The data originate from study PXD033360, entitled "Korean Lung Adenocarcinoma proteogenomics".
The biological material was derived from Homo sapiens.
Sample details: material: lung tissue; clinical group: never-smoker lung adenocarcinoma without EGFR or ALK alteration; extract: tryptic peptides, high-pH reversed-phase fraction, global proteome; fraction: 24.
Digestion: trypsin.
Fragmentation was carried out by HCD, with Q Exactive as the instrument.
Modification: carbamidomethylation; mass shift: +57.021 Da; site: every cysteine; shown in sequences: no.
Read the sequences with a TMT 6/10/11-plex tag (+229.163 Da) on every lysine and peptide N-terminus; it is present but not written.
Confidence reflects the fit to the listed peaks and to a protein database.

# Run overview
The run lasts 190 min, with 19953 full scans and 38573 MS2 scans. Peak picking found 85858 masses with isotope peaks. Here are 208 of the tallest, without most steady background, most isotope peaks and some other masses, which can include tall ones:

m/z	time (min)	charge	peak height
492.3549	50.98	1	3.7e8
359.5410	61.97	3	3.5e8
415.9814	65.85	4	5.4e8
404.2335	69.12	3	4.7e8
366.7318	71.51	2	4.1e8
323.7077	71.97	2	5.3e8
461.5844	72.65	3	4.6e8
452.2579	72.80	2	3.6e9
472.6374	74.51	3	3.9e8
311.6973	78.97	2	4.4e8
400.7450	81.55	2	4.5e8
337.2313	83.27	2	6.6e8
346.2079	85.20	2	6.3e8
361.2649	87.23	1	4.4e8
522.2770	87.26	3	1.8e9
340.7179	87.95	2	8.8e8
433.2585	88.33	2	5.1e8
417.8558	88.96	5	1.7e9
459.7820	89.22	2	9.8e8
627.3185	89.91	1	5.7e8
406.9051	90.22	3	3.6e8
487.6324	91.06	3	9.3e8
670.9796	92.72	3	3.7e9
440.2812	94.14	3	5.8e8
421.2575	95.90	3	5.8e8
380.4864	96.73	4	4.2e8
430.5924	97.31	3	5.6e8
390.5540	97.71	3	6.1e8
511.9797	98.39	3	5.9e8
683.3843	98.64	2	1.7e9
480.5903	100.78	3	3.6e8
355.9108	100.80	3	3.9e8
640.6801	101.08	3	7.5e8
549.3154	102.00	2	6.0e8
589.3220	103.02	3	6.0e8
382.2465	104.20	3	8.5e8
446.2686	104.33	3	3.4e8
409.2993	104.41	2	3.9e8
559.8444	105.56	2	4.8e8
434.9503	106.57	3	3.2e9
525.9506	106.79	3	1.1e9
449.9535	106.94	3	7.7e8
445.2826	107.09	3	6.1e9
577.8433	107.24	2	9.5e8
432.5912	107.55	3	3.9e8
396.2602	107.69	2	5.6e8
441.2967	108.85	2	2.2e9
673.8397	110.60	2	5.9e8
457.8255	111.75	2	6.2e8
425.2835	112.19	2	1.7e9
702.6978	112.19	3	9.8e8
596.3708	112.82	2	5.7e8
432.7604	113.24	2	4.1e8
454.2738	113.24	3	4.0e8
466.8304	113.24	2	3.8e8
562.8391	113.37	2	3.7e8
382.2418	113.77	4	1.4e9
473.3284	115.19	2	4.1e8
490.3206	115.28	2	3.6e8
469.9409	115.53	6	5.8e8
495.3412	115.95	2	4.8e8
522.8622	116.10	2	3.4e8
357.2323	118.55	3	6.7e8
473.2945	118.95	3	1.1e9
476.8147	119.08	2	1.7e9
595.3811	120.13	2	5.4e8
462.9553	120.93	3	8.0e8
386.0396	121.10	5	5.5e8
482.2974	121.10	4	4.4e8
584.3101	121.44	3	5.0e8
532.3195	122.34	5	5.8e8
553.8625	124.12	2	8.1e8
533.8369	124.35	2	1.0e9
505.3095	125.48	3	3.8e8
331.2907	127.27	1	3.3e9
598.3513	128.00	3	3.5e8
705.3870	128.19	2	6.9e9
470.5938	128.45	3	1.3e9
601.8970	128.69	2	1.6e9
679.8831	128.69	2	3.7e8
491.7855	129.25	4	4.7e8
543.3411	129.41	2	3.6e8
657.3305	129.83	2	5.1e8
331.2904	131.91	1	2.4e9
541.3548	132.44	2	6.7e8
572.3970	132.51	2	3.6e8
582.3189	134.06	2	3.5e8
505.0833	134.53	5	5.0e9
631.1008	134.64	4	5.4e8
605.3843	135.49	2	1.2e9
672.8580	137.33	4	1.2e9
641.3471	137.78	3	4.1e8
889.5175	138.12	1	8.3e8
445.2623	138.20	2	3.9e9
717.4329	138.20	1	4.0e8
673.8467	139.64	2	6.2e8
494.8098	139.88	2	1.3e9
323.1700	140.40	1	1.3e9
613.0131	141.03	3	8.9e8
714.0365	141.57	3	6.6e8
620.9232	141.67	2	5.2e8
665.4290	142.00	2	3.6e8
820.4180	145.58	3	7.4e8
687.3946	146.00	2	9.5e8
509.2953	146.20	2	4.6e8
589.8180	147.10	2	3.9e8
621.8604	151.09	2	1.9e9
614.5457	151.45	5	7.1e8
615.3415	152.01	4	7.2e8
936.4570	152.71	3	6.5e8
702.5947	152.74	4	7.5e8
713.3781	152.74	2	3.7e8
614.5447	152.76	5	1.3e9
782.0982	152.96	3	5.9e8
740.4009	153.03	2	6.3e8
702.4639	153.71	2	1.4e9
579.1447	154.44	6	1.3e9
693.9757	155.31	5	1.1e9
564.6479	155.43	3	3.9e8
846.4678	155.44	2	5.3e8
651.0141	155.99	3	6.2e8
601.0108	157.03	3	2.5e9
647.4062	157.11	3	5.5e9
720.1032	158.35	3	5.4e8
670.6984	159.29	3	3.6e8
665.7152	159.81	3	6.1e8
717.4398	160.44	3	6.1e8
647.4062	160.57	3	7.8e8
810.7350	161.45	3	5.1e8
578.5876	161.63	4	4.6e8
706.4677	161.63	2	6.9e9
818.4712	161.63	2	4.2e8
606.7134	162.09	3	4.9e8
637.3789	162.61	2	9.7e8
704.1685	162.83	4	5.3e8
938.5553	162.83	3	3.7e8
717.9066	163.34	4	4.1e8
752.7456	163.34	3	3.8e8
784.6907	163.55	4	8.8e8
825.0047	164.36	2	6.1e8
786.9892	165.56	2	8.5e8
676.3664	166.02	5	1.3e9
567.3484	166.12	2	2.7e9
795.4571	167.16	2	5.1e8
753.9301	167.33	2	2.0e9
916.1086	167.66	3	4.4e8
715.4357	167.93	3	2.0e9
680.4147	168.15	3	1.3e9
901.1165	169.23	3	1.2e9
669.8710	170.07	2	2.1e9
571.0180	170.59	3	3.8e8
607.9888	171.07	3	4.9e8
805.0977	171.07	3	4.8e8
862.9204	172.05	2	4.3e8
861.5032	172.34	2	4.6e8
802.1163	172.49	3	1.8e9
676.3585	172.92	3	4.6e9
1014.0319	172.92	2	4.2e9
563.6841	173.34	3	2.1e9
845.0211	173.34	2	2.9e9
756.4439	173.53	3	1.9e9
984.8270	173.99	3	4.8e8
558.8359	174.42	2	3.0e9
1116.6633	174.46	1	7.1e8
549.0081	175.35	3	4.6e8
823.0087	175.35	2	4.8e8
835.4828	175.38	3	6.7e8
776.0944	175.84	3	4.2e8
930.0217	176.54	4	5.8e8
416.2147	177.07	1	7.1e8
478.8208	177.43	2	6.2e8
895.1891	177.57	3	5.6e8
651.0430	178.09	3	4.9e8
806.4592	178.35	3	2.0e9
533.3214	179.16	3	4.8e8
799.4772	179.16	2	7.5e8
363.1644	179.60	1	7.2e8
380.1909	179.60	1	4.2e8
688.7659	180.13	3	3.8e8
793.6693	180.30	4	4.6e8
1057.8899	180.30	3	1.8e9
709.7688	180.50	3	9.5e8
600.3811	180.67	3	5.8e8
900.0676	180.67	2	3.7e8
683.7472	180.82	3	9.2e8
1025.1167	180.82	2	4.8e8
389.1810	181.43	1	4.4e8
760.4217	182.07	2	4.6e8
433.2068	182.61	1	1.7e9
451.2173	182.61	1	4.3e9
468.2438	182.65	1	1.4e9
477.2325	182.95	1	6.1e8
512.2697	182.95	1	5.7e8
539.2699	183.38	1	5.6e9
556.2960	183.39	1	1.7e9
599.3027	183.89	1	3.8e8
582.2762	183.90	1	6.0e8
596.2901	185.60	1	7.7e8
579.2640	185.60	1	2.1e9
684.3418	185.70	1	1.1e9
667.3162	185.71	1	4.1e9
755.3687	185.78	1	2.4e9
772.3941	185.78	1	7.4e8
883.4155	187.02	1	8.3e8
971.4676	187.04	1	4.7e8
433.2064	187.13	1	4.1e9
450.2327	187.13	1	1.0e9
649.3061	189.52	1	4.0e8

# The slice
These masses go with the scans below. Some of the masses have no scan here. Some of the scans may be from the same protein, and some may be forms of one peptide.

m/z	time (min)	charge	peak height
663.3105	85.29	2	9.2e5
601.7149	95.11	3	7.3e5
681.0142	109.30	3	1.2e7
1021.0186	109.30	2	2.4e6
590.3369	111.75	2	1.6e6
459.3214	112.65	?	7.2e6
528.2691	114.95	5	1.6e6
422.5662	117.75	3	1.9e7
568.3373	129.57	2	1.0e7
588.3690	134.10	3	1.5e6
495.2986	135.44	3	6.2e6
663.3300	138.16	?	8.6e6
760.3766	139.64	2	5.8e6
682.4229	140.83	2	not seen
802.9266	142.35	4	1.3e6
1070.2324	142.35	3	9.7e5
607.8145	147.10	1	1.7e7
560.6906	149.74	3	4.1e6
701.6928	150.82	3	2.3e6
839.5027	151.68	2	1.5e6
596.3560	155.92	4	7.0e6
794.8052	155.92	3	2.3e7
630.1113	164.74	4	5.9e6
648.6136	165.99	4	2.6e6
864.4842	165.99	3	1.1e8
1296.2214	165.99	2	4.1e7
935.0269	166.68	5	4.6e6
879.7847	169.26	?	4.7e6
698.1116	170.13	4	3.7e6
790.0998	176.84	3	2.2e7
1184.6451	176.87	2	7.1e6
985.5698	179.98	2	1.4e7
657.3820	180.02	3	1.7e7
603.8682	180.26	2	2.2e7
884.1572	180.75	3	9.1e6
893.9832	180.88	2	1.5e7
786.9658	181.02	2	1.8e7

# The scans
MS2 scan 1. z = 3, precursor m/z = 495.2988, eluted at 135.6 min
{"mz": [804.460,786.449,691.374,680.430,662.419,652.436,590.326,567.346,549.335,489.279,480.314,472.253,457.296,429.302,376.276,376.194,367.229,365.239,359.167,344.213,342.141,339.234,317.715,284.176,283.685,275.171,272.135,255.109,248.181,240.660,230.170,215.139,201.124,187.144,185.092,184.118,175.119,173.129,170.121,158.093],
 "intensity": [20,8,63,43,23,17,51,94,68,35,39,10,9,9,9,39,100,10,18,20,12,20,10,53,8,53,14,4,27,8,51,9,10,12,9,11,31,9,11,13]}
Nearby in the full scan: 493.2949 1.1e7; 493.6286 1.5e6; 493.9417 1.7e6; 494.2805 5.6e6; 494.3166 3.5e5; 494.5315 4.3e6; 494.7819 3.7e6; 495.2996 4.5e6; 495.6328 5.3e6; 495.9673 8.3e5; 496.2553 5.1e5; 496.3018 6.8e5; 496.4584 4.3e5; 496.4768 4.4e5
Matched peaks:
ion	m/z
y1 +R	175.12
y3 +SN	376.19
y4 +L	489.28
y5 +T	590.33
y6 +T	691.37
y7 +L	804.46
b1 +H	367.23
b1++	184.12
b2 +L	480.31
b2++	240.66
b3 +S	567.35
b3++	284.18
b4 +L	680.43
y1-NH3	158.09
y2-NH3	272.14
y3-NH3	359.17
y4-NH3	472.25
y7-H2O	786.45
b3-H2O	549.34
b3-H2O++	275.17
b4-H2O	662.42
a1	339.23
a4	652.44
int. LS-CO	173.13
int. LT-CO	187.14
int. LS	201.12
int. LT	215.14
whole tag	230.17
Best match: HLSLLTTLSNR
Chance of being right: 99%

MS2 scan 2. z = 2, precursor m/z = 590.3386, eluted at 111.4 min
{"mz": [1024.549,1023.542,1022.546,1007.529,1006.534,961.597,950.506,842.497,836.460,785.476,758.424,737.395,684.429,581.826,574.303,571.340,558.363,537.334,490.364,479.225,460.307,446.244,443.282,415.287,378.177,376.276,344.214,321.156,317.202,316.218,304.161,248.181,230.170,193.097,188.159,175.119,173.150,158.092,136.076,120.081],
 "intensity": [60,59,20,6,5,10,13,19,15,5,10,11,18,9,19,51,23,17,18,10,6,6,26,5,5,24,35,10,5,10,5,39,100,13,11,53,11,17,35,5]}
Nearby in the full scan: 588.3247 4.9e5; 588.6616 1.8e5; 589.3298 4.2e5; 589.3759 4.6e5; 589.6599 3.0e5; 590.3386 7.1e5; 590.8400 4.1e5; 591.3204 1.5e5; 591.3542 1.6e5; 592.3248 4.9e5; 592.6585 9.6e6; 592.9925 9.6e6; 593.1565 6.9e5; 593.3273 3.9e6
Matched peaks:
ion	m/z
y1 +R	175.12
y6	737.40
y7 +V	836.46
b1 +N	344.21
b2 +V	443.28
b3 +Q	571.34
b4 +L	684.43
b5 +T	785.48
b6 +G	842.50
y1-NH3	158.09
y2-NH3	321.16
y3-NH3	378.18
y4-NH3	479.23
a1	316.22
a2	415.29
precursor-NH3++	581.83
immonium Y	136.08
whole tag	230.17
Best match: NVQLTGYR
Chance of being right: 99%

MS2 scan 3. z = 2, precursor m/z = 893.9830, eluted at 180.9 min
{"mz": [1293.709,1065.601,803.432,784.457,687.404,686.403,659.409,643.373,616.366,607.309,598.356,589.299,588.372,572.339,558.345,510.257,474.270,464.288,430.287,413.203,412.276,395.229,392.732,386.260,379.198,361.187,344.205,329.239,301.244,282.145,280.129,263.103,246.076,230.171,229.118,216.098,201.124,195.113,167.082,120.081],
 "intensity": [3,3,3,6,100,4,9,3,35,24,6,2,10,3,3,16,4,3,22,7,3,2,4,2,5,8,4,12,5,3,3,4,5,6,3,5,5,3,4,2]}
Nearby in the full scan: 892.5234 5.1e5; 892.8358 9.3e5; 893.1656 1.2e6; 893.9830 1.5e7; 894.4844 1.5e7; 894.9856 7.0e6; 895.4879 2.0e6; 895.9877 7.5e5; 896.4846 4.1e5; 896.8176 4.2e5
Matched peaks:
ion	m/z
y2 +NF	280.13
b1 +V	329.24
b2 +T	430.29
b3 +W	616.37
b4 +A	687.40
b5 +P	784.46
b8 +PPS	1065.60
b10 +ID	1293.71
y2-NH3	263.10
b2-H2O	412.28
b3-H2O	598.36
a1	301.24
a3	588.37
a4	659.41
int. PP	195.11
int. SI	201.12
int. TN	216.10
int. ID	229.12
int. PPS	282.15
int. PPPS	379.20
int. PPSI	395.23
int. PSID	413.20
int. PPSID	510.26
int. PPPSID	607.31
immonium F	120.08
whole tag	230.17
Best match: VTWAPPPSIDLTNF
Chance of being right: 99%

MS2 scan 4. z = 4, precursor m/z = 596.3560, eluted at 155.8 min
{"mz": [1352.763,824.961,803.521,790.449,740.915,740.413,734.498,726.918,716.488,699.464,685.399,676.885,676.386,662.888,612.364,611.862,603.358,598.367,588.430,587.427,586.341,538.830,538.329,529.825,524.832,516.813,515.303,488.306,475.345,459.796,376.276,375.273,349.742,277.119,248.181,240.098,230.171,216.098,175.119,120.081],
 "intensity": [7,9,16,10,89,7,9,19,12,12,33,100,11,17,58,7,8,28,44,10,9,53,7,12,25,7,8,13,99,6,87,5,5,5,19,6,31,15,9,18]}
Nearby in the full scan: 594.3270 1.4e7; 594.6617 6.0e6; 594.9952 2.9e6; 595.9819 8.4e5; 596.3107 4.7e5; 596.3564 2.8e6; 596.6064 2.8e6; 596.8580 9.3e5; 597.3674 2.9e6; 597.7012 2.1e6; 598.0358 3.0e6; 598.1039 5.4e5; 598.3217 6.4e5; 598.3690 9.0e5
Matched peaks:
ion	m/z
y1 +K	376.28
y2 +V	475.35
y3 +L	588.43
y4 +Q	716.49
y5 +S	803.52
y13++	824.96
b1 +K	587.43
b2 +F	734.50
b4++ +PS	459.80
b5++ +G	488.31
b6++ +T	538.83
b7++ +F	612.36
b8 +E	1352.76
b8++	676.89
b9++ +Q	740.92
b10++ +V	790.45
y4-NH3	699.46
b6-H2O++	529.83
b7-H2O++	603.36
int. SQ	216.10
int. FE	277.12
immonium F	120.08
whole tag	230.17
Best match: KFPSGTFEQVSQLVK
Chance of being right: 99%

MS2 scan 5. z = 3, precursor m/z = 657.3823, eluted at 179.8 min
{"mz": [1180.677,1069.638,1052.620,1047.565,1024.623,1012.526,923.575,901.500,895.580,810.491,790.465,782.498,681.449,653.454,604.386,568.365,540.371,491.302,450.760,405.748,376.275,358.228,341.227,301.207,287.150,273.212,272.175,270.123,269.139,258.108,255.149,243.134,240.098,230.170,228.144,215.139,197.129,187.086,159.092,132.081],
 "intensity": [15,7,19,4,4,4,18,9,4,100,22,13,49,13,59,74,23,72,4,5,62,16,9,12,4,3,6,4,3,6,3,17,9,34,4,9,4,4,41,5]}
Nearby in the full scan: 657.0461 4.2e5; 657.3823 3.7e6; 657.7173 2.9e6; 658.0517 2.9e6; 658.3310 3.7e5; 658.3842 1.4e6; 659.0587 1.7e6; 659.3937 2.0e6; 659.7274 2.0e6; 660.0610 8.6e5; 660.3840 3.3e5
Matched peaks:
ion	m/z
y1 +K	376.28
y2 +D	491.30
y3 +I	604.39
y4 +W	790.47
y6 +EQ	1047.57
b1 +A	301.21
b2 +G	358.23
b4 +PI	568.37
b5 +L	681.45
b6 +E	810.49
b7 +L	923.58
b8 +E	1052.62
b9 +Q	1180.68
y5-NH3	901.50
y5-H2O++	450.76
a1	273.21
a4	540.37
a5	653.45
a6	782.50
a7	895.58
a8	1024.62
int. LE-CO	215.14
int. EQ-H2O	240.10
int. LE	243.13
int. EQ	258.11
immonium W	159.09
whole tag	230.17
Best match: AGPILELEQWIDK
Chance of being right: 99%

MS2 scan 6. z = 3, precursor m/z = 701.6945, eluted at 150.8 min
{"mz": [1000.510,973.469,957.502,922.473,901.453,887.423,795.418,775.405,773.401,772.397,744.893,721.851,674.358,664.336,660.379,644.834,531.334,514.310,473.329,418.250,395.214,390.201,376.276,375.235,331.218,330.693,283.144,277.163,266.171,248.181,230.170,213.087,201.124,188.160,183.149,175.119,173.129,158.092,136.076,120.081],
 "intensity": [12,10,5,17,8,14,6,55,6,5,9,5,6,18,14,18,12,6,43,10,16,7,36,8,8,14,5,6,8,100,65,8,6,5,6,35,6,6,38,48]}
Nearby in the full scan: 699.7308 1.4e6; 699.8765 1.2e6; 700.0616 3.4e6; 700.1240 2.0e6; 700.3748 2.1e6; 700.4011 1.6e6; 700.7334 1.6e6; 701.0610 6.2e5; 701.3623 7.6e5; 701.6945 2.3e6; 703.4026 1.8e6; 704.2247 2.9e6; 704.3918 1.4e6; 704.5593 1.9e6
Matched peaks:
ion	m/z
y1 +R	175.12
y3 +TV	375.24
y4++ +R	266.17
y5++ +E	330.69
y6++ +E	395.21
y10++	664.34
y11++ +D	721.85
b1 +T	331.22
b2 +S	418.25
b3 +L	531.33
b4 +E	660.38
b5 +D	775.41
b6 +F	922.47
y1-NH3	158.09
y4-NH3	514.31
y6-NH3	772.40
y7-NH3	887.42
y8-NH3	1000.51
int. SL-CO	173.13
int. SL	201.12
immonium F	120.08
immonium Y	136.08
whole tag	230.17
y6-NH3 iso1	773.40
Best match: TSLEDFYLDEERTVR picked at isotope +1
Chance of being right: 99%

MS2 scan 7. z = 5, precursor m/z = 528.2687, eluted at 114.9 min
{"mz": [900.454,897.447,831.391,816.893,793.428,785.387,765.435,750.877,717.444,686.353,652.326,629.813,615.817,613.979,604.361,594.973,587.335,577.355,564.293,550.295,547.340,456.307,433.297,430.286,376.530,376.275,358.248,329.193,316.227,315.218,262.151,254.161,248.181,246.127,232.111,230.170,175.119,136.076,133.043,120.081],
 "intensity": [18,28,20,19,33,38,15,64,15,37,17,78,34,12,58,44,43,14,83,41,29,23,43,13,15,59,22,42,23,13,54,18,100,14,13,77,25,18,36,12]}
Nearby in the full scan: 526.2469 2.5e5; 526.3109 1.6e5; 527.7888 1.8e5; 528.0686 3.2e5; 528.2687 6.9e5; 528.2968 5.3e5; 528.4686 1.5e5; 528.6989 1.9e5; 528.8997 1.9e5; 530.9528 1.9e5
Matched peaks:
ion	m/z
y1 +K	376.28
y2 +G	433.30
y3 +N	547.34
y4 +G	604.36
y5 +L	717.44
b8++	564.29
b8+++	376.53
b9++ +M	629.81
b10++ +L	686.35
b11++ +E	750.88
y4-NH3	587.34
immonium C(cam)	133.04
immonium Y	136.08
whole tag	230.17
Best match: RPHETGGYMLECVCLGNGK picked at isotope +1
Chance of being right: 99%

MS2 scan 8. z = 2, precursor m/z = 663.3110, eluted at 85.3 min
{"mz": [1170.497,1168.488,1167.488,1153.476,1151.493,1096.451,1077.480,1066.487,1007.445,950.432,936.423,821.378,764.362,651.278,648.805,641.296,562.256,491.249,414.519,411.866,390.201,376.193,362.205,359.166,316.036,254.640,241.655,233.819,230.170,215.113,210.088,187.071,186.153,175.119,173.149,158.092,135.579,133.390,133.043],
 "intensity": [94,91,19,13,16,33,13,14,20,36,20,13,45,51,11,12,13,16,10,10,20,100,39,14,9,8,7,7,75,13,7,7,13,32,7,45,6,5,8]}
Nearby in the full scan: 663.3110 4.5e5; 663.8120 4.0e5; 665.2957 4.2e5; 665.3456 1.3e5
Matched peaks:
ion	m/z
y1 +R	175.12
y4 +GSG	376.19
y6 +GE	562.26
y9 +TCL	936.42
b1 +C	390.20
b2 +T	491.25
b3 +C	651.28
b4 +L	764.36
b5 +G	821.38
b6 +E	950.43
b7 +G	1007.45
b9 +SG	1151.49
y1-NH3	158.09
y2-NH3	215.11
y4-NH3	359.17
a1	362.21
int. GE	187.07
immonium C(cam)	133.04
whole tag	230.17
Best match: CTCLGEGSGR
Chance of being right: 99%

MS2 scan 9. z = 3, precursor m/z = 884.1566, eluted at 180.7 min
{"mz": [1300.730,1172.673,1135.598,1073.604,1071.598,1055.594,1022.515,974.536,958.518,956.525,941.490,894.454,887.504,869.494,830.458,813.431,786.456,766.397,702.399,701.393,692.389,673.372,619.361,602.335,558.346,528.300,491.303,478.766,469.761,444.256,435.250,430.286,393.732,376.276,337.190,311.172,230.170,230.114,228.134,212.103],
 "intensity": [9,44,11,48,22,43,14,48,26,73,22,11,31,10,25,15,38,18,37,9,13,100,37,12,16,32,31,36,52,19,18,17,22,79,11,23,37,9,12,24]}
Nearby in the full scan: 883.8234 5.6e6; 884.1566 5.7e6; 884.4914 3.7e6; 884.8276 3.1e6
Matched peaks:
ion	m/z
y1 +K	376.28
y2 +D	491.30
y3 +Q	619.36
y4 +M(ox)	766.40
y5 +Q	894.45
y6 +Q	1022.52
y7 +L	1135.60
b2 +TV	430.29
b3 +Q	558.35
b4 +D	673.37
b5 +L	786.46
b6 +T	887.50
b7 +S	974.54
b8 +V	1073.60
b9 +V	1172.67
b10 +Q	1300.73
y3-NH3	602.34
y4-CH4SO	702.40
y5-CH4SO	830.46
y6-CH4SO	958.52
y7-CH4SO	1071.60
b6-H2O	869.49
b7-H2O	956.53
b8-H2O	1055.59
int. QT-H2O	212.10
int. VQ	228.13
int. QT	230.11
whole tag	230.17
Best match: TVQDLTSVVQTLLQQM(ox)QDK picked at isotope +1
Chance of being right: 99%

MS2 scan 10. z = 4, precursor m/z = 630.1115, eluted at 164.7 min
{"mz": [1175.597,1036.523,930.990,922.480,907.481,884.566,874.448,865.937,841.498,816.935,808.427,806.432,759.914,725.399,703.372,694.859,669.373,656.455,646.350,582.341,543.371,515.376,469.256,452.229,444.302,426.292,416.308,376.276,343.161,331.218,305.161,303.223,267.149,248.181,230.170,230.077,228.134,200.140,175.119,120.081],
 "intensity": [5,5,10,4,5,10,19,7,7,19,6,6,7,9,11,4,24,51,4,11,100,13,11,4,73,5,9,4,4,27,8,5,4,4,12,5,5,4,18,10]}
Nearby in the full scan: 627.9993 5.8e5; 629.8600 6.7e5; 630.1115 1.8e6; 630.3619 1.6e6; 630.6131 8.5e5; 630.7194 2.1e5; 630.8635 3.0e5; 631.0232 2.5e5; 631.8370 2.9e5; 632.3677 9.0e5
Matched peaks:
ion	m/z
y1 +R	175.12
y3 +FF	469.26
y4 +L	582.34
y5 +S	669.37
y6 +H	806.43
y7 +T	907.48
y8 +E	1036.52
y10++ +VR	646.35
y11++ +N	703.37
y12++ +L	759.91
y13++ +N	816.94
y14++ +D	874.45
y15++ +L	930.99
b1 +T	331.22
b2 +L	444.30
b3 +V	543.37
b4 +L	656.46
b6 +LD	884.57
y2-NH3	305.16
y3-NH3	452.23
y9-NH3	1175.60
y11-NH3++	694.86
y13-NH3++	808.43
y14-NH3++	865.94
y15-NH3++	922.48
b2-H2O	426.29
a1	303.22
a2	416.31
a3	515.38
int. NL-CO	200.14
int. NL	228.13
int. DN	230.08
int. LDN	343.16
immonium F	120.08
whole tag	230.17
Best match: TLVLLDNLNVRETHSLFFR picked at isotope +1
Chance of being right: 99%

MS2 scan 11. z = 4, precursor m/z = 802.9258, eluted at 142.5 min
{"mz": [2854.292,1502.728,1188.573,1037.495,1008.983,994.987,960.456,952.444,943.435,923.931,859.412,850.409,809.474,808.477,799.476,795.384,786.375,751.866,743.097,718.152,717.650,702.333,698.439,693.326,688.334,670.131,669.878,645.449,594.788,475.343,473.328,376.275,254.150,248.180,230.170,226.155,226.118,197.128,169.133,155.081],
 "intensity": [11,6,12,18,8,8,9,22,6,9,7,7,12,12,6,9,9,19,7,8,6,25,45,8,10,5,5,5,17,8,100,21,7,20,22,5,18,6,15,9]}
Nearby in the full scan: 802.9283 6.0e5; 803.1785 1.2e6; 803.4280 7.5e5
Matched peaks:
ion	m/z
y1 +K	376.28
y2 +P	473.33
y4 +PQ	698.44
b6	960.46
b8 +LD	1188.57
b8++	594.79
b10++ +SQ	702.33
b11 +V	1502.73
b11++	751.87
b12++ +S	795.38
b13++ +Q	859.41
b14++ +E	923.93
b15++ +G	952.44
b16++ +L	1008.98
b17++ +G	1037.50
y5-NH3	809.47
b6-NH3	943.44
b10-H2O++	693.33
b12-H2O++	786.38
b13-H2O++	850.41
int. GP	155.08
int. PV-CO	169.13
int. PV	197.13
int. QP	226.12
int. GPV	254.15
whole tag	230.17
Best match: TREDNDLDSQVSQEGLGPVLQPQPK
Chance of being right: 99%

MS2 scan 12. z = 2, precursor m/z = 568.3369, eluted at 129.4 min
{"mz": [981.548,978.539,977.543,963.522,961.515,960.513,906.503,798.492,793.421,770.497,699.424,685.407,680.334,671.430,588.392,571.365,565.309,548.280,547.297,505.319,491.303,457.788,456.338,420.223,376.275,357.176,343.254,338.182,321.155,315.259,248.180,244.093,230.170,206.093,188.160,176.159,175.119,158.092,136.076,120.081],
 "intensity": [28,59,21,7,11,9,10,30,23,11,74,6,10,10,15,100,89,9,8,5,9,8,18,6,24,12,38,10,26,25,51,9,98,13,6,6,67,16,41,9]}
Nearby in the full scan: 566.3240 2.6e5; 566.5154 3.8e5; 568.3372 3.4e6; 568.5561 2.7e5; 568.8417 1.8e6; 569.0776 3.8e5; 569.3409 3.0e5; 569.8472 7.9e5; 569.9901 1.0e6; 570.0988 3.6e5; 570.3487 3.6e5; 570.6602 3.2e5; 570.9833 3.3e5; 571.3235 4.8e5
Matched peaks:
ion	m/z
y1 +R	175.12
y2 +Y	338.18
y4 +QV	565.31
y5 +D	680.33
y6 +I	793.42
b1 +I	343.25
b2 +I	456.34
b3 +D	571.37
b4 +Q	699.42
b5 +V	798.49
y1-NH3	158.09
y2-NH3	321.16
y3-NH3	420.22
y4-H2O	547.30
y4-NH3	548.28
a1	315.26
a4	671.43
a5	770.50
int. DQ	244.09
int. IDQ	357.18
immonium Y	136.08
whole tag	230.17
Best match: IIDQVYR
Chance of being right: 99%

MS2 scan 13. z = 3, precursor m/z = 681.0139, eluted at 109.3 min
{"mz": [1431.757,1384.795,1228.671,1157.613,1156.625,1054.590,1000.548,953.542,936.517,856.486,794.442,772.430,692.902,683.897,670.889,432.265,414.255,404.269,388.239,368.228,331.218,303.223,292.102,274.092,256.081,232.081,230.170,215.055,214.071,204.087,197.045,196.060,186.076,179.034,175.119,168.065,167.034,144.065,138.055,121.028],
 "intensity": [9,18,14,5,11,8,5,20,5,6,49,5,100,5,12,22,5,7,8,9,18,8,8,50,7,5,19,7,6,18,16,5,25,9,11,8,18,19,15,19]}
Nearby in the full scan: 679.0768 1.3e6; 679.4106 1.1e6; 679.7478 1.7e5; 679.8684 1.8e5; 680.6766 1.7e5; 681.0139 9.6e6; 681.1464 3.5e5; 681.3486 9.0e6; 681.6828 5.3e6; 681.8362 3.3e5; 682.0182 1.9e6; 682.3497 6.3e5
Matched peaks:
ion	m/z
y1 +R	175.12
y8	856.49
y9 +P	953.54
y10 +T	1054.59
b1 +T	331.22
b2 +T	432.27
b8	1000.55
y3-NH3	368.23
y9-NH3	936.52
b2-H2O	414.26
a1	303.22
a2	404.27
HexNAc fragment oxonium	138.06
HexNAc fragment oxonium	144.07
HexNAc-2H2O oxonium	168.07
HexNAc-H2O oxonium	186.08
HexNAc oxonium	204.09
NeuAc-H2O oxonium	274.09
NeuAc oxonium	292.10
Y0++	692.90
Y1++	794.44
Y0	1384.80
whole tag	230.17
Best match: TTPPTTATPIR with O-linked sugar of composition HexNAc1Hex1NeuAc1 (+656.228 Da); the site is not settled
Chance of being right: 90%

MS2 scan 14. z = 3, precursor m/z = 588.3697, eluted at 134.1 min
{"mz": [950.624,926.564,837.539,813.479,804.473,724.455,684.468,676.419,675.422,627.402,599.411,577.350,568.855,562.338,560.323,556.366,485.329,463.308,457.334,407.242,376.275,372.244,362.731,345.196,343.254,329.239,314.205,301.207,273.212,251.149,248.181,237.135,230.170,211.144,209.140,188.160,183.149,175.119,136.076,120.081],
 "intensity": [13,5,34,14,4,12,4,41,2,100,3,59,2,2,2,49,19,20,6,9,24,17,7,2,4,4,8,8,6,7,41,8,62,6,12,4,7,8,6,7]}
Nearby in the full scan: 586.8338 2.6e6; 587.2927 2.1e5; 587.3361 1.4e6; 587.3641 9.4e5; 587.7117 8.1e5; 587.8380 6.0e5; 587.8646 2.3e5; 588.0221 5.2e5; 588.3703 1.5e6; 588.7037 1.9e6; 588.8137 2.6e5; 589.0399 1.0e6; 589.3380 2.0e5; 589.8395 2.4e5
Matched peaks:
ion	m/z
y1 +K	376.28
y2 +S	463.31
y3 +N	577.35
y4 +V	676.42
y5 +H	813.48
y5++	407.24
y6 +L	926.56
y8++ +PI	568.86
b1 +A	301.21
b2 +A	372.24
b3 +I	485.33
b4 +A	556.37
b5 +A	627.40
b6 +P	724.46
b7 +I	837.54
b8 +L	950.62
y3-NH3	560.32
a1	273.21
a3	457.33
a5	599.41
int. PI-CO	183.15
int. HV-CO	209.14
int. PI	211.14
int. HV	237.14
int. LH	251.15
whole tag	230.17
Best match: AAIAAPILHVNSK
Chance of being right: 99%

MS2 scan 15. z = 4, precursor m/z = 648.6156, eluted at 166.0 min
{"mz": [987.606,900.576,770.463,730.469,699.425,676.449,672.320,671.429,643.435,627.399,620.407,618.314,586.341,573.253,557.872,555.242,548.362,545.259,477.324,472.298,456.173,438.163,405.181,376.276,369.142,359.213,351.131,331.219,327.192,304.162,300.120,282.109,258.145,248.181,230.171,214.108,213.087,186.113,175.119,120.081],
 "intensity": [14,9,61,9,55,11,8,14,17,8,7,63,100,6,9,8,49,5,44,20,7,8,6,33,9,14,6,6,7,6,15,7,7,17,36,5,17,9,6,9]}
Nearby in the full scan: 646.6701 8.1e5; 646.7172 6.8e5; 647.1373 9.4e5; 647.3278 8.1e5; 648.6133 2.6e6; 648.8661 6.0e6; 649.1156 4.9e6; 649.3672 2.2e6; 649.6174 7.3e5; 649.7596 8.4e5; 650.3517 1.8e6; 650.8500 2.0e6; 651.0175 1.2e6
Matched peaks:
ion	m/z
y1 +K	376.28
y2 +T	477.32
y3 +A	548.36
b1 +E	359.21
b2 +I	472.30
b3 +N	586.34
b4 +L	699.43
b5 +A	770.46
y5-CH4SO	730.47
y7-CH4SO	900.58
y8-CH4SO	987.61
a1	331.22
a4	671.43
int. PD	213.09
int. SGL	258.15
int. PDS-H2O	282.11
int. PDS	300.12
int. SGLM(ox)	405.18
int. PDSSSV	573.25
whole tag	230.17
Best match: EINLAPDSSSVVVSGLM(ox)VATK
Chance of being right: 90%

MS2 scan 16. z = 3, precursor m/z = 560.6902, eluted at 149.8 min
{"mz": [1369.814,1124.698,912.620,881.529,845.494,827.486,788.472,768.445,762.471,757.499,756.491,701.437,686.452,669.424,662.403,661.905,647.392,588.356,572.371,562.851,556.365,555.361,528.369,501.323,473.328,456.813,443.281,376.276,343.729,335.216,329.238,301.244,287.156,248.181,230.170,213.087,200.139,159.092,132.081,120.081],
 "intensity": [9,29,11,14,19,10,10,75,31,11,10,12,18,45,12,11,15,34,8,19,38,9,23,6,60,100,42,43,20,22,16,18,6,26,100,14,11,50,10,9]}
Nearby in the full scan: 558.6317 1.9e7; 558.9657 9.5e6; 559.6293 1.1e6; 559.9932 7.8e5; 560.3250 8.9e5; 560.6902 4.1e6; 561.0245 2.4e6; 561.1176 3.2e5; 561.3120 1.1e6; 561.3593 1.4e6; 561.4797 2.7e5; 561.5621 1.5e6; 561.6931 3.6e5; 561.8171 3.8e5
Matched peaks:
ion	m/z
y1 +K	376.28
y4 +PGR	686.45
y4++	343.73
y6 +LL	912.62
y6++	456.81
y8 +PD	1124.70
y8++	562.85
b1 +V	329.24
b2 +N	443.28
b3 +I	556.37
b5 +PD	768.45
b6 +L	881.53
y3-NH3	572.37
y4-NH3	669.42
y4-NH3++	335.22
a1	301.24
a3	528.37
int. PD	213.09
whole tag	230.17
Best match: VNIPDLLPGRK
Chance of being right: 99%

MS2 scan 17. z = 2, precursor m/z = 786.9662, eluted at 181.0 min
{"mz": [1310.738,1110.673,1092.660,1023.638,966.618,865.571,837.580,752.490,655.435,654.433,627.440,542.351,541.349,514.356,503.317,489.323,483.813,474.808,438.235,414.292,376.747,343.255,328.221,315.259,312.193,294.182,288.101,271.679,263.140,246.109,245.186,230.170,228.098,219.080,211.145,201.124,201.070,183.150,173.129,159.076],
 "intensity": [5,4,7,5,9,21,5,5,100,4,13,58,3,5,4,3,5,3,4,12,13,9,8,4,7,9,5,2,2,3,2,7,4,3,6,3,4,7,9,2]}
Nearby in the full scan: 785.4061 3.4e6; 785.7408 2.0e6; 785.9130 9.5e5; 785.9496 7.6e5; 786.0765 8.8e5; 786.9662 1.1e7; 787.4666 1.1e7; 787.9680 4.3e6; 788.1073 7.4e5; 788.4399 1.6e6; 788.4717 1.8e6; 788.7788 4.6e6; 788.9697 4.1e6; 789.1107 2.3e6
Matched peaks:
ion	m/z
y2 +II	245.19
b1 +I	343.26
b2 +A	414.29
b3 +Q	542.35
b4 +L	655.44
b5 +P	752.49
b6 +L	865.57
b7 +T	966.62
b8 +G	1023.64
b9 +S	1110.67
b9-H2O	1092.66
b11-H2O	1310.74
a1	315.26
a3	514.36
a4	627.44
a6	837.58
int. TG	159.08
int. SI-CO	173.13
int. LP-CO	183.15
int. SM-H2O	201.07
int. SI	201.12
int. LP	211.15
int. SM	219.08
int. TGS-H2O	228.10
int. TGS	246.11
int. PLT-H2O	294.18
int. PLT	312.19
whole tag	230.17
Best match: IAQLPLTGSMSII
Chance of being right: 99%

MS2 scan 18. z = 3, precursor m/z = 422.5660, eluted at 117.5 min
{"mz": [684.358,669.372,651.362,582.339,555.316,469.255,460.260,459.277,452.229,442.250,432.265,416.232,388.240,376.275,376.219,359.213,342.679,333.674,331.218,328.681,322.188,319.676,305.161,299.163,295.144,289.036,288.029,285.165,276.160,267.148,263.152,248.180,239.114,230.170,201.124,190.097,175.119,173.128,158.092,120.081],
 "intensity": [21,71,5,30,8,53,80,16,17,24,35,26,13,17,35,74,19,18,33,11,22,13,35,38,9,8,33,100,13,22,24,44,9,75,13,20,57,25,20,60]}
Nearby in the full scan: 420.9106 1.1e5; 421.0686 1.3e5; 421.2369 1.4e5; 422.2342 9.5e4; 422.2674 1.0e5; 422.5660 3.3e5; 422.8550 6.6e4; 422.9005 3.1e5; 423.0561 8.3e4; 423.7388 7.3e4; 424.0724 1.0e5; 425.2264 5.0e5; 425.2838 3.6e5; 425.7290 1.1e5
Matched peaks:
ion	m/z
y1 +R	175.12
y2 +F	322.19
y3 +F	469.26
y4 +L	582.34
y5 +S	669.37
b1 +E	359.21
b2 +T	460.26
b3++ +H	299.16
b4++ +S	342.68
y1-NH3	158.09
y2-NH3	305.16
y3-NH3	452.23
y5-H2O	651.36
b2-H2O	442.25
b4-H2O++	333.67
a1	331.22
a2	432.27
int. SL-CO	173.13
int. SL	201.12
int. TH	239.11
int. FF-CO	267.15
int. FF	295.14
immonium F	120.08
whole tag	230.17
Best match: ETHSLFFR
Chance of being right: 99%

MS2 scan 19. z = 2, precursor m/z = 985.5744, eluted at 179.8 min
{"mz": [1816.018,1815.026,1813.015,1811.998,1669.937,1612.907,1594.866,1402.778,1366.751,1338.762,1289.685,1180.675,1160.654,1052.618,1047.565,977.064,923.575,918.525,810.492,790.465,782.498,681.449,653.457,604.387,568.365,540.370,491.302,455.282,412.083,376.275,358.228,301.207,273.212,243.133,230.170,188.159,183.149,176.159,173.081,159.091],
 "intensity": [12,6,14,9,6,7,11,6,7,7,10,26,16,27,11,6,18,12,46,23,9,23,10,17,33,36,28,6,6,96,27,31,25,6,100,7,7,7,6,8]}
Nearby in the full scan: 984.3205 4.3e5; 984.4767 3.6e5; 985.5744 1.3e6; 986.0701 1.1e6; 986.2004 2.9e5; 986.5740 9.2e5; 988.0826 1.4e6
Same neutral mass as scan 5, in a different charge state and at about the same time. Recurring here: that scan's b7, b8, b9, y1, y2, y3, y4 and y6.
Matched peaks:
ion	m/z
y1 +K	376.28
y2 +D	491.30
y3 +I	604.39
y4 +W	790.47
y5 +Q	918.53
y6 +E	1047.57
y7 +L	1160.65
y8 +E	1289.69
y9 +L	1402.78
y11 +PI	1612.91
y12 +G	1669.94
b1 +A	301.21
b2 +G	358.23
b3 +P	455.28
b4 +I	568.37
b5 +L	681.45
b6 +E	810.49
b7 +L	923.58
b8 +E	1052.62
b9 +Q	1180.68
b10 +W	1366.75
b12 +ID	1594.87
a1	273.21
a4	540.37
a5	653.46
a6	782.50
a10	1338.76
precursor-NH3++	977.06
int. LE	243.13
immonium W	159.09
whole tag	230.17
Best match: AGPILELEQWIDK
Chance of being right: 99%

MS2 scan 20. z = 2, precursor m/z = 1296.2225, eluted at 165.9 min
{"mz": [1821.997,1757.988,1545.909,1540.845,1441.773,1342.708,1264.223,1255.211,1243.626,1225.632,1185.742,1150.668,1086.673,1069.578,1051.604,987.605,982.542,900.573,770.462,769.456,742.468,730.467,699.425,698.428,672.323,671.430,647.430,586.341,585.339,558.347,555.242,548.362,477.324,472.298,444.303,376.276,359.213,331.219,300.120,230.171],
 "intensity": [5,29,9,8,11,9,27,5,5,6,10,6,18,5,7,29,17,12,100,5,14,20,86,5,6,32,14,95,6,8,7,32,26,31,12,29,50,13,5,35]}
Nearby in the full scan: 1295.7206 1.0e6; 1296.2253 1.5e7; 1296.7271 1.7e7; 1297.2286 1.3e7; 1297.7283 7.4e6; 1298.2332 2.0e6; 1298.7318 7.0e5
Same neutral mass as scan 15, in a different charge state and at about the same time. Recurring here: that scan's b1, b2, b3, b4, b5, y1, y2 and y3.
Matched peaks:
ion	m/z
y1 +K	376.28
y2 +T	477.32
y3 +A	548.36
y4 +V	647.43
y8	1051.60
y9 +V	1150.67
y16	1822.00
b1 +E	359.21
b2 +I	472.30
b3 +N	586.34
b4 +L	699.43
b5 +A	770.46
b7 +PD	982.54
b8 +S	1069.58
b11 +SSV	1342.71
b12 +V	1441.77
b13 +V	1540.85
y5-CH4SO	730.47
y7-CH4SO	900.57
y8-CH4SO	987.61
y9-CH4SO	1086.67
y10-CH4SO	1185.74
y14-CH4SO	1545.91
y16-CH4SO	1757.99
b10-H2O	1225.63
a1	331.22
a2	444.30
a3	558.35
a4	671.43
a5	742.47
precursor-CH4SO++	1264.22
int. PDS	300.12
whole tag	230.17
Best match: EINLAPDSSSVVVSGLM(ox)VATK
Chance of being right: 99%

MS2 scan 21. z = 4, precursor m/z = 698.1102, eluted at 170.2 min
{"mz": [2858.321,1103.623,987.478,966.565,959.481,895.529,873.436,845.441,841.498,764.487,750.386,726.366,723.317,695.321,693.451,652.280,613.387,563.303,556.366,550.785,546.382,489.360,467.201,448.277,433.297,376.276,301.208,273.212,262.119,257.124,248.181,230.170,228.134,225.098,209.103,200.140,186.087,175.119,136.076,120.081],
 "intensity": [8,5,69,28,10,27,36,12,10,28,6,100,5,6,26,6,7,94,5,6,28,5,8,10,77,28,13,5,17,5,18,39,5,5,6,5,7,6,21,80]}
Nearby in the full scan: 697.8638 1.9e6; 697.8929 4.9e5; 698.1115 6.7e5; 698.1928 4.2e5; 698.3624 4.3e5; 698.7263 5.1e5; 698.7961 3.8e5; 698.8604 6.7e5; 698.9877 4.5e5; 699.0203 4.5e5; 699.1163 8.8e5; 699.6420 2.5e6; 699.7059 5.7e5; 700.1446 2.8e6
Matched peaks:
ion	m/z
y1 +K	376.28
y2 +G	433.30
y3 +L	546.38
y4 +F	693.45
y5 +A	764.49
y6 +M	895.53
y7 +A	966.57
y8 +H	1103.62
y15++	845.44
b1 +A	301.21
b2 +F	448.28
b3 +D	563.30
b4 +Y	726.37
b5 +F	873.44
b6 +N	987.48
a1	273.21
a6	959.48
int. NL-CO	200.14
int. HA	209.10
int. SH	225.10
int. NL	228.13
int. FN	262.12
immonium F	120.08
immonium Y	136.08
whole tag	230.17
Best match: AFDYFNLAAN(deam)AGNSHAMAFLGK
Chance of being right: 45%
Could also be: AFDYFNLAANAGN(deam)SHAMAFLGK (prob. 35%); AFDYFNLAANAGNSHAMAFLGK picked at isotope +1 (prob. 10%)

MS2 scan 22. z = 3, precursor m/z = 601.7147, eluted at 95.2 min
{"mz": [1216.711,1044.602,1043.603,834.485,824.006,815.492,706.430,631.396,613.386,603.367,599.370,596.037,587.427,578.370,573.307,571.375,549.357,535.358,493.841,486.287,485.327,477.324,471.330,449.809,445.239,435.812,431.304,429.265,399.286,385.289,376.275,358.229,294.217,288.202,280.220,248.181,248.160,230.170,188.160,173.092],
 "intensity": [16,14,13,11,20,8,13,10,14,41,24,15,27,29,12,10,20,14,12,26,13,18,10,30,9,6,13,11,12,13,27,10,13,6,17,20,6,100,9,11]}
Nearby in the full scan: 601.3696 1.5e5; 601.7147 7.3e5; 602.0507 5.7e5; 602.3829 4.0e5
Matched peaks:
ion	m/z
y1 +K	376.28
y2 +T	477.32
y3 +T	578.37
y4 +Q	706.43
y5 +Q	834.49
y9	1216.71
b1 +K	587.43
b1++	294.22
b3++ +PL	399.29
b4++ +T	449.81
b5++ +A	485.33
b6++ +Q	549.36
b7++ +Q	613.39
precursor-NH3+++	596.04
whole tag	230.17
Best match: KPLTAQQTTK
Chance of being right: 99%

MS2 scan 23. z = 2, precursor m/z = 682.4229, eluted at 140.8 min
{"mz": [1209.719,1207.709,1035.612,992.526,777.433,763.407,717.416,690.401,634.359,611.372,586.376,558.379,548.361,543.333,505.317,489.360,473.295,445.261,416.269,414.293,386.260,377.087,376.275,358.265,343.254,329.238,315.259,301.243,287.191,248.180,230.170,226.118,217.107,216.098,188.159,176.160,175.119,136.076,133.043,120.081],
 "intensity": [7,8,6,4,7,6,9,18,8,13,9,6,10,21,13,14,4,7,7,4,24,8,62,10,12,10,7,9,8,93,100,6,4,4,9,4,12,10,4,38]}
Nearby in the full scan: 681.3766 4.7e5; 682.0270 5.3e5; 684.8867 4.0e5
Matched peaks:
ion	m/z
y1 +K	376.28
y3 +AT	548.36
y8	1035.61
b1 +V	329.24
b2 +S	416.27
b3 +G	473.30
b4 +L	586.38
b5 +M	717.42
y1-H2O	358.27
a1	301.24
a4	558.38
whole tag	230.17
Best match: VSGLMVATK
Chance of being right: 99%

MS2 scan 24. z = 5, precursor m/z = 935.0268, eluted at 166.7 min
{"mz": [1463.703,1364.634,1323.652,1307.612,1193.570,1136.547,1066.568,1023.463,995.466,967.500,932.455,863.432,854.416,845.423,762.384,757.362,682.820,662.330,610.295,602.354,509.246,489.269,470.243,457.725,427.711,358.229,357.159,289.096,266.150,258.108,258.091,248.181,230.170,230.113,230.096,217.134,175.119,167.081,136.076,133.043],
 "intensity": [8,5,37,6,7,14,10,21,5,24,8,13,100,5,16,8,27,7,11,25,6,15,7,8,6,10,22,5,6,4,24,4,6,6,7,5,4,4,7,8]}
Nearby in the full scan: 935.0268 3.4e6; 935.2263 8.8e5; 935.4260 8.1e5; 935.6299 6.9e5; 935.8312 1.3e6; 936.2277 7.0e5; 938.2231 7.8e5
Matched peaks:
ion	m/z
y1 +R	175.12
y4 +YNG	509.25
y5 +T	610.30
y6 +F	757.36
y7 +P	854.42
y7++	427.71
y8 +L	967.50
y9 +V	1066.57
y11 +PC	1323.65
y11++	662.33
b1 +Q	358.23
b2 +M	489.27
b3 +L	602.35
b4 +C	762.38
b5 +T	863.43
b6 +C	1023.46
b7 +L	1136.55
b8 +G	1193.57
b9 +N	1307.61
b10 +G	1364.63
b11 +V	1463.70
b5-H2O	845.42
a6	995.47
int. PC-CO	230.10
int. TQ	230.11
int. PC	258.09
int. QE	258.11
int. CQ	289.10
int. PCV	357.16
int. PCVL	470.24
immonium C(cam)	133.04
immonium Y	136.08
whole tag	230.17
Best match: QMLCTCLGNGVSCQETAVTQTYGGNSNGEPCVLPFTYNGR picked at isotope +1
Chance of being right: 65%
Could also be: QMLCTCLGNGVSCQETAVTQTYGGNSN(deam)GEPCVLPFTYNGR (prob. 15%); something else (prob. 20%)

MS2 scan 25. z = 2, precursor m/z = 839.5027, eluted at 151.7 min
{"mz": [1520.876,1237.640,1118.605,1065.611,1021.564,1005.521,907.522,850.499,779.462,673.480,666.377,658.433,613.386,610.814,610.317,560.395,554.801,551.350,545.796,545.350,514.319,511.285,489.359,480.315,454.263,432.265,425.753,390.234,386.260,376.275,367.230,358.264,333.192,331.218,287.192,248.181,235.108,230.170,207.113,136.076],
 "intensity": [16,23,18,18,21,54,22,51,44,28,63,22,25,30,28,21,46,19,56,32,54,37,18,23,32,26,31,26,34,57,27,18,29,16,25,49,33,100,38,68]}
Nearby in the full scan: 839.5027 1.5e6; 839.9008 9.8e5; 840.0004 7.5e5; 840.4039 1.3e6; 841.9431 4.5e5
Matched peaks:
ion	m/z
y1 +K	376.28
y2 +L	489.36
y3 +A	560.40
y4 +L	673.48
y7 +NYD	1065.61
b1 +G	287.19
b2 +V	386.26
b3 +Q	514.32
b4 +V	613.39
b7 +NYD	1005.52
b8 +L	1118.61
a2	358.26
immonium Y	136.08
whole tag	230.17
Best match: GVQVNYDLALK
Chance of being right: 99%

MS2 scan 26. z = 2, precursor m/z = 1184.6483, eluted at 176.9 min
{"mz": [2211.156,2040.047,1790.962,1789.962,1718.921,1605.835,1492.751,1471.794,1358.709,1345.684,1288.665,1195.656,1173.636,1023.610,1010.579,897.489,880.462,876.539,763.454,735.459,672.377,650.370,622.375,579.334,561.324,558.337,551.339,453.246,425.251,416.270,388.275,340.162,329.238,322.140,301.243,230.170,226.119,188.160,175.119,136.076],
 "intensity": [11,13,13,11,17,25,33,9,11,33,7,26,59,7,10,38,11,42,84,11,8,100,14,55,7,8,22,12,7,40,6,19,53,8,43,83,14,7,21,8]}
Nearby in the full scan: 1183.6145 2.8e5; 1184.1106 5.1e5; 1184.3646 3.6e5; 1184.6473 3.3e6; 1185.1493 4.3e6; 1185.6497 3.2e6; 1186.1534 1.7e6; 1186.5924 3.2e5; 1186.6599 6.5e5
Matched peaks:
ion	m/z
y1 +R	175.12
y5	558.34
y6 +N	672.38
y8 +PQ	897.49
y9 +L	1010.58
y10 +Y	1173.64
y11 +D	1288.67
y12 +G	1345.68
y13 +F	1492.75
y14 +L	1605.84
y15 +L	1718.92
y16 +A	1789.96
y18 +SY	2040.05
b1 +V	329.24
b2 +S	416.27
b3 +Y	579.33
b4 +A	650.37
b5 +L	763.45
b6 +L	876.54
b7 +F	1023.61
b9 +GD	1195.66
b10 +Y	1358.71
b11 +L	1471.79
y8-NH3	880.46
b3-H2O	561.32
a1	301.24
a2	388.28
a3	551.34
a4	622.38
a5	735.46
int. PQ	226.12
int. SYA	322.14
int. PQN	340.16
int. LPQN	453.25
immonium Y	136.08
whole tag	230.17
y16 iso1	1790.96
Best match: VSYALLFGDYLPQNIQAAR
Chance of being right: 99%

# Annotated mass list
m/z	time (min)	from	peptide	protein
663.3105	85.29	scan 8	CTCLGEGSGR	FN1
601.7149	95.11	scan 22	KPLTAQQTTK	FN1
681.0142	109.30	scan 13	TTPPTTATPIR, carrying O-linked sugar of composition HexNAc1Hex1NeuAc1 (+656.228 Da) at an undetermined site	FN1
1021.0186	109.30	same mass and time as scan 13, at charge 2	TTPPTTATPIR + O-linked sugar of composition HexNAc1Hex1NeuAc1 (+656.228 Da) (site open)	FN1
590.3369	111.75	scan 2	NVQLTGYR	FN1
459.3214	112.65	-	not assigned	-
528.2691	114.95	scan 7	RPHETGGYMLECVCLGNGK picked at isotope +1	FN1
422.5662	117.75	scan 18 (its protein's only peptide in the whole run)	ETHSLFFR	DDOST (rests on one peptide)
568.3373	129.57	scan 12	IIDQVYR	PLXNB2
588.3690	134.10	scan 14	AAIAAPILHVNSK	GGT5
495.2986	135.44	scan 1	HLSLLTTLSNR	GC
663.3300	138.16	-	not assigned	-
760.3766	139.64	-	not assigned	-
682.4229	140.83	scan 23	VSGLMVATK	FN1
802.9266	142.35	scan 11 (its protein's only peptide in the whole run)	TREDNDLDSQVSQEGLGPVLQPQPK	HAX1 (rests on one peptide)
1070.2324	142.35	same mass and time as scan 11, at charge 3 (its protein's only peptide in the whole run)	TREDNDLDSQVSQEGLGPVLQPQPK	HAX1 (rests on one peptide)
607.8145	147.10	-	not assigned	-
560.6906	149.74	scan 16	VNIPDLLPGRK	FN1
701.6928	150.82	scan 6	TSLEDFYLDEERTVR picked at isotope +1	SERPINF1
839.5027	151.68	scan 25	GVQVNYDLALK	SEL1L
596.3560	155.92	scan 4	KFPSGTFEQVSQLVK	GC
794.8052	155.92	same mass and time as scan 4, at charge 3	KFPSGTFEQVSQLVK	GC
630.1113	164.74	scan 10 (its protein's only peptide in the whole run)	TLVLLDNLNVRETHSLFFR picked at isotope +1	DDOST (rests on one peptide)
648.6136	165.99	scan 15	EINLAPDSSSVVVSGLM(ox)VATK	FN1
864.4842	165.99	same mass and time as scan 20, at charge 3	EINLAPDSSSVVVSGLM(ox)VATK	FN1
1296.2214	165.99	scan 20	EINLAPDSSSVVVSGLM(ox)VATK	FN1
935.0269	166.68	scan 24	QMLCTCLGNGVSCQETAVTQTYGGNSNGEPCVLPFTYNGR picked at isotope +1 (uncertain)	FN1
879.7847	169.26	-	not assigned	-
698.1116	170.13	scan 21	AFDYFNLAAN(deam)AGNSHAMAFLGK (modification uncertain)	SEL1L
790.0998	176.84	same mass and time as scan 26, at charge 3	VSYALLFGDYLPQNIQAAR	SEL1L
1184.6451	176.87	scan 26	VSYALLFGDYLPQNIQAAR	SEL1L
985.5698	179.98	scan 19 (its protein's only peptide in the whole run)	AGPILELEQWIDK	MMAB (rests on one peptide)
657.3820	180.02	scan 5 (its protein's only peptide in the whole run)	AGPILELEQWIDK	MMAB (rests on one peptide)
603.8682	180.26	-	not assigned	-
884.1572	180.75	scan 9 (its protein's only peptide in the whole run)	TVQDLTSVVQTLLQQM(ox)QDK picked at isotope +1	HSBP1 (rests on one peptide)
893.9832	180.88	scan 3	VTWAPPPSIDLTNF	FN1
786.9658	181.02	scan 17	IAQLPLTGSMSII	SERPINF1

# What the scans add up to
- Scans 1 and 4: 2 peptides of Vitamin D-binding protein (GC, P02774). These scans cover residues 51-65 and 208-218 of its 474 residues.
- Scans 2, 3, 7, 8, 13, 15, 16, 20, 22, 23 and 24: 10 peptides of Fibronectin (FN1, P02751). These scans cover residues 156-174, 213-222, 330-369, 775-785, 987-996, 1376-1389, 1837-1844, 1858-1878 and 2151-2161 of its 2477 residues.
- Scans 6 and 17: 2 peptides of Pigment epithelium-derived factor (SERPINF1, P36955). These scans cover residues 226-240 and 263-275 of its 418 residues.
- Scans 10 and 18: 2 peptides of Dolichyl-diphosphooligosaccharide--protein glycosyltransferase 48 kDa subunit (DDOST, P39656). These scans cover residues 47-65 of its 456 residues.
- Scans 21, 25 and 26: 3 peptides of Protein sel-1 homolog 1 (SEL1L, Q9UBV2). These scans cover residues 225-243, 397-418 and 462-472 of its 794 residues.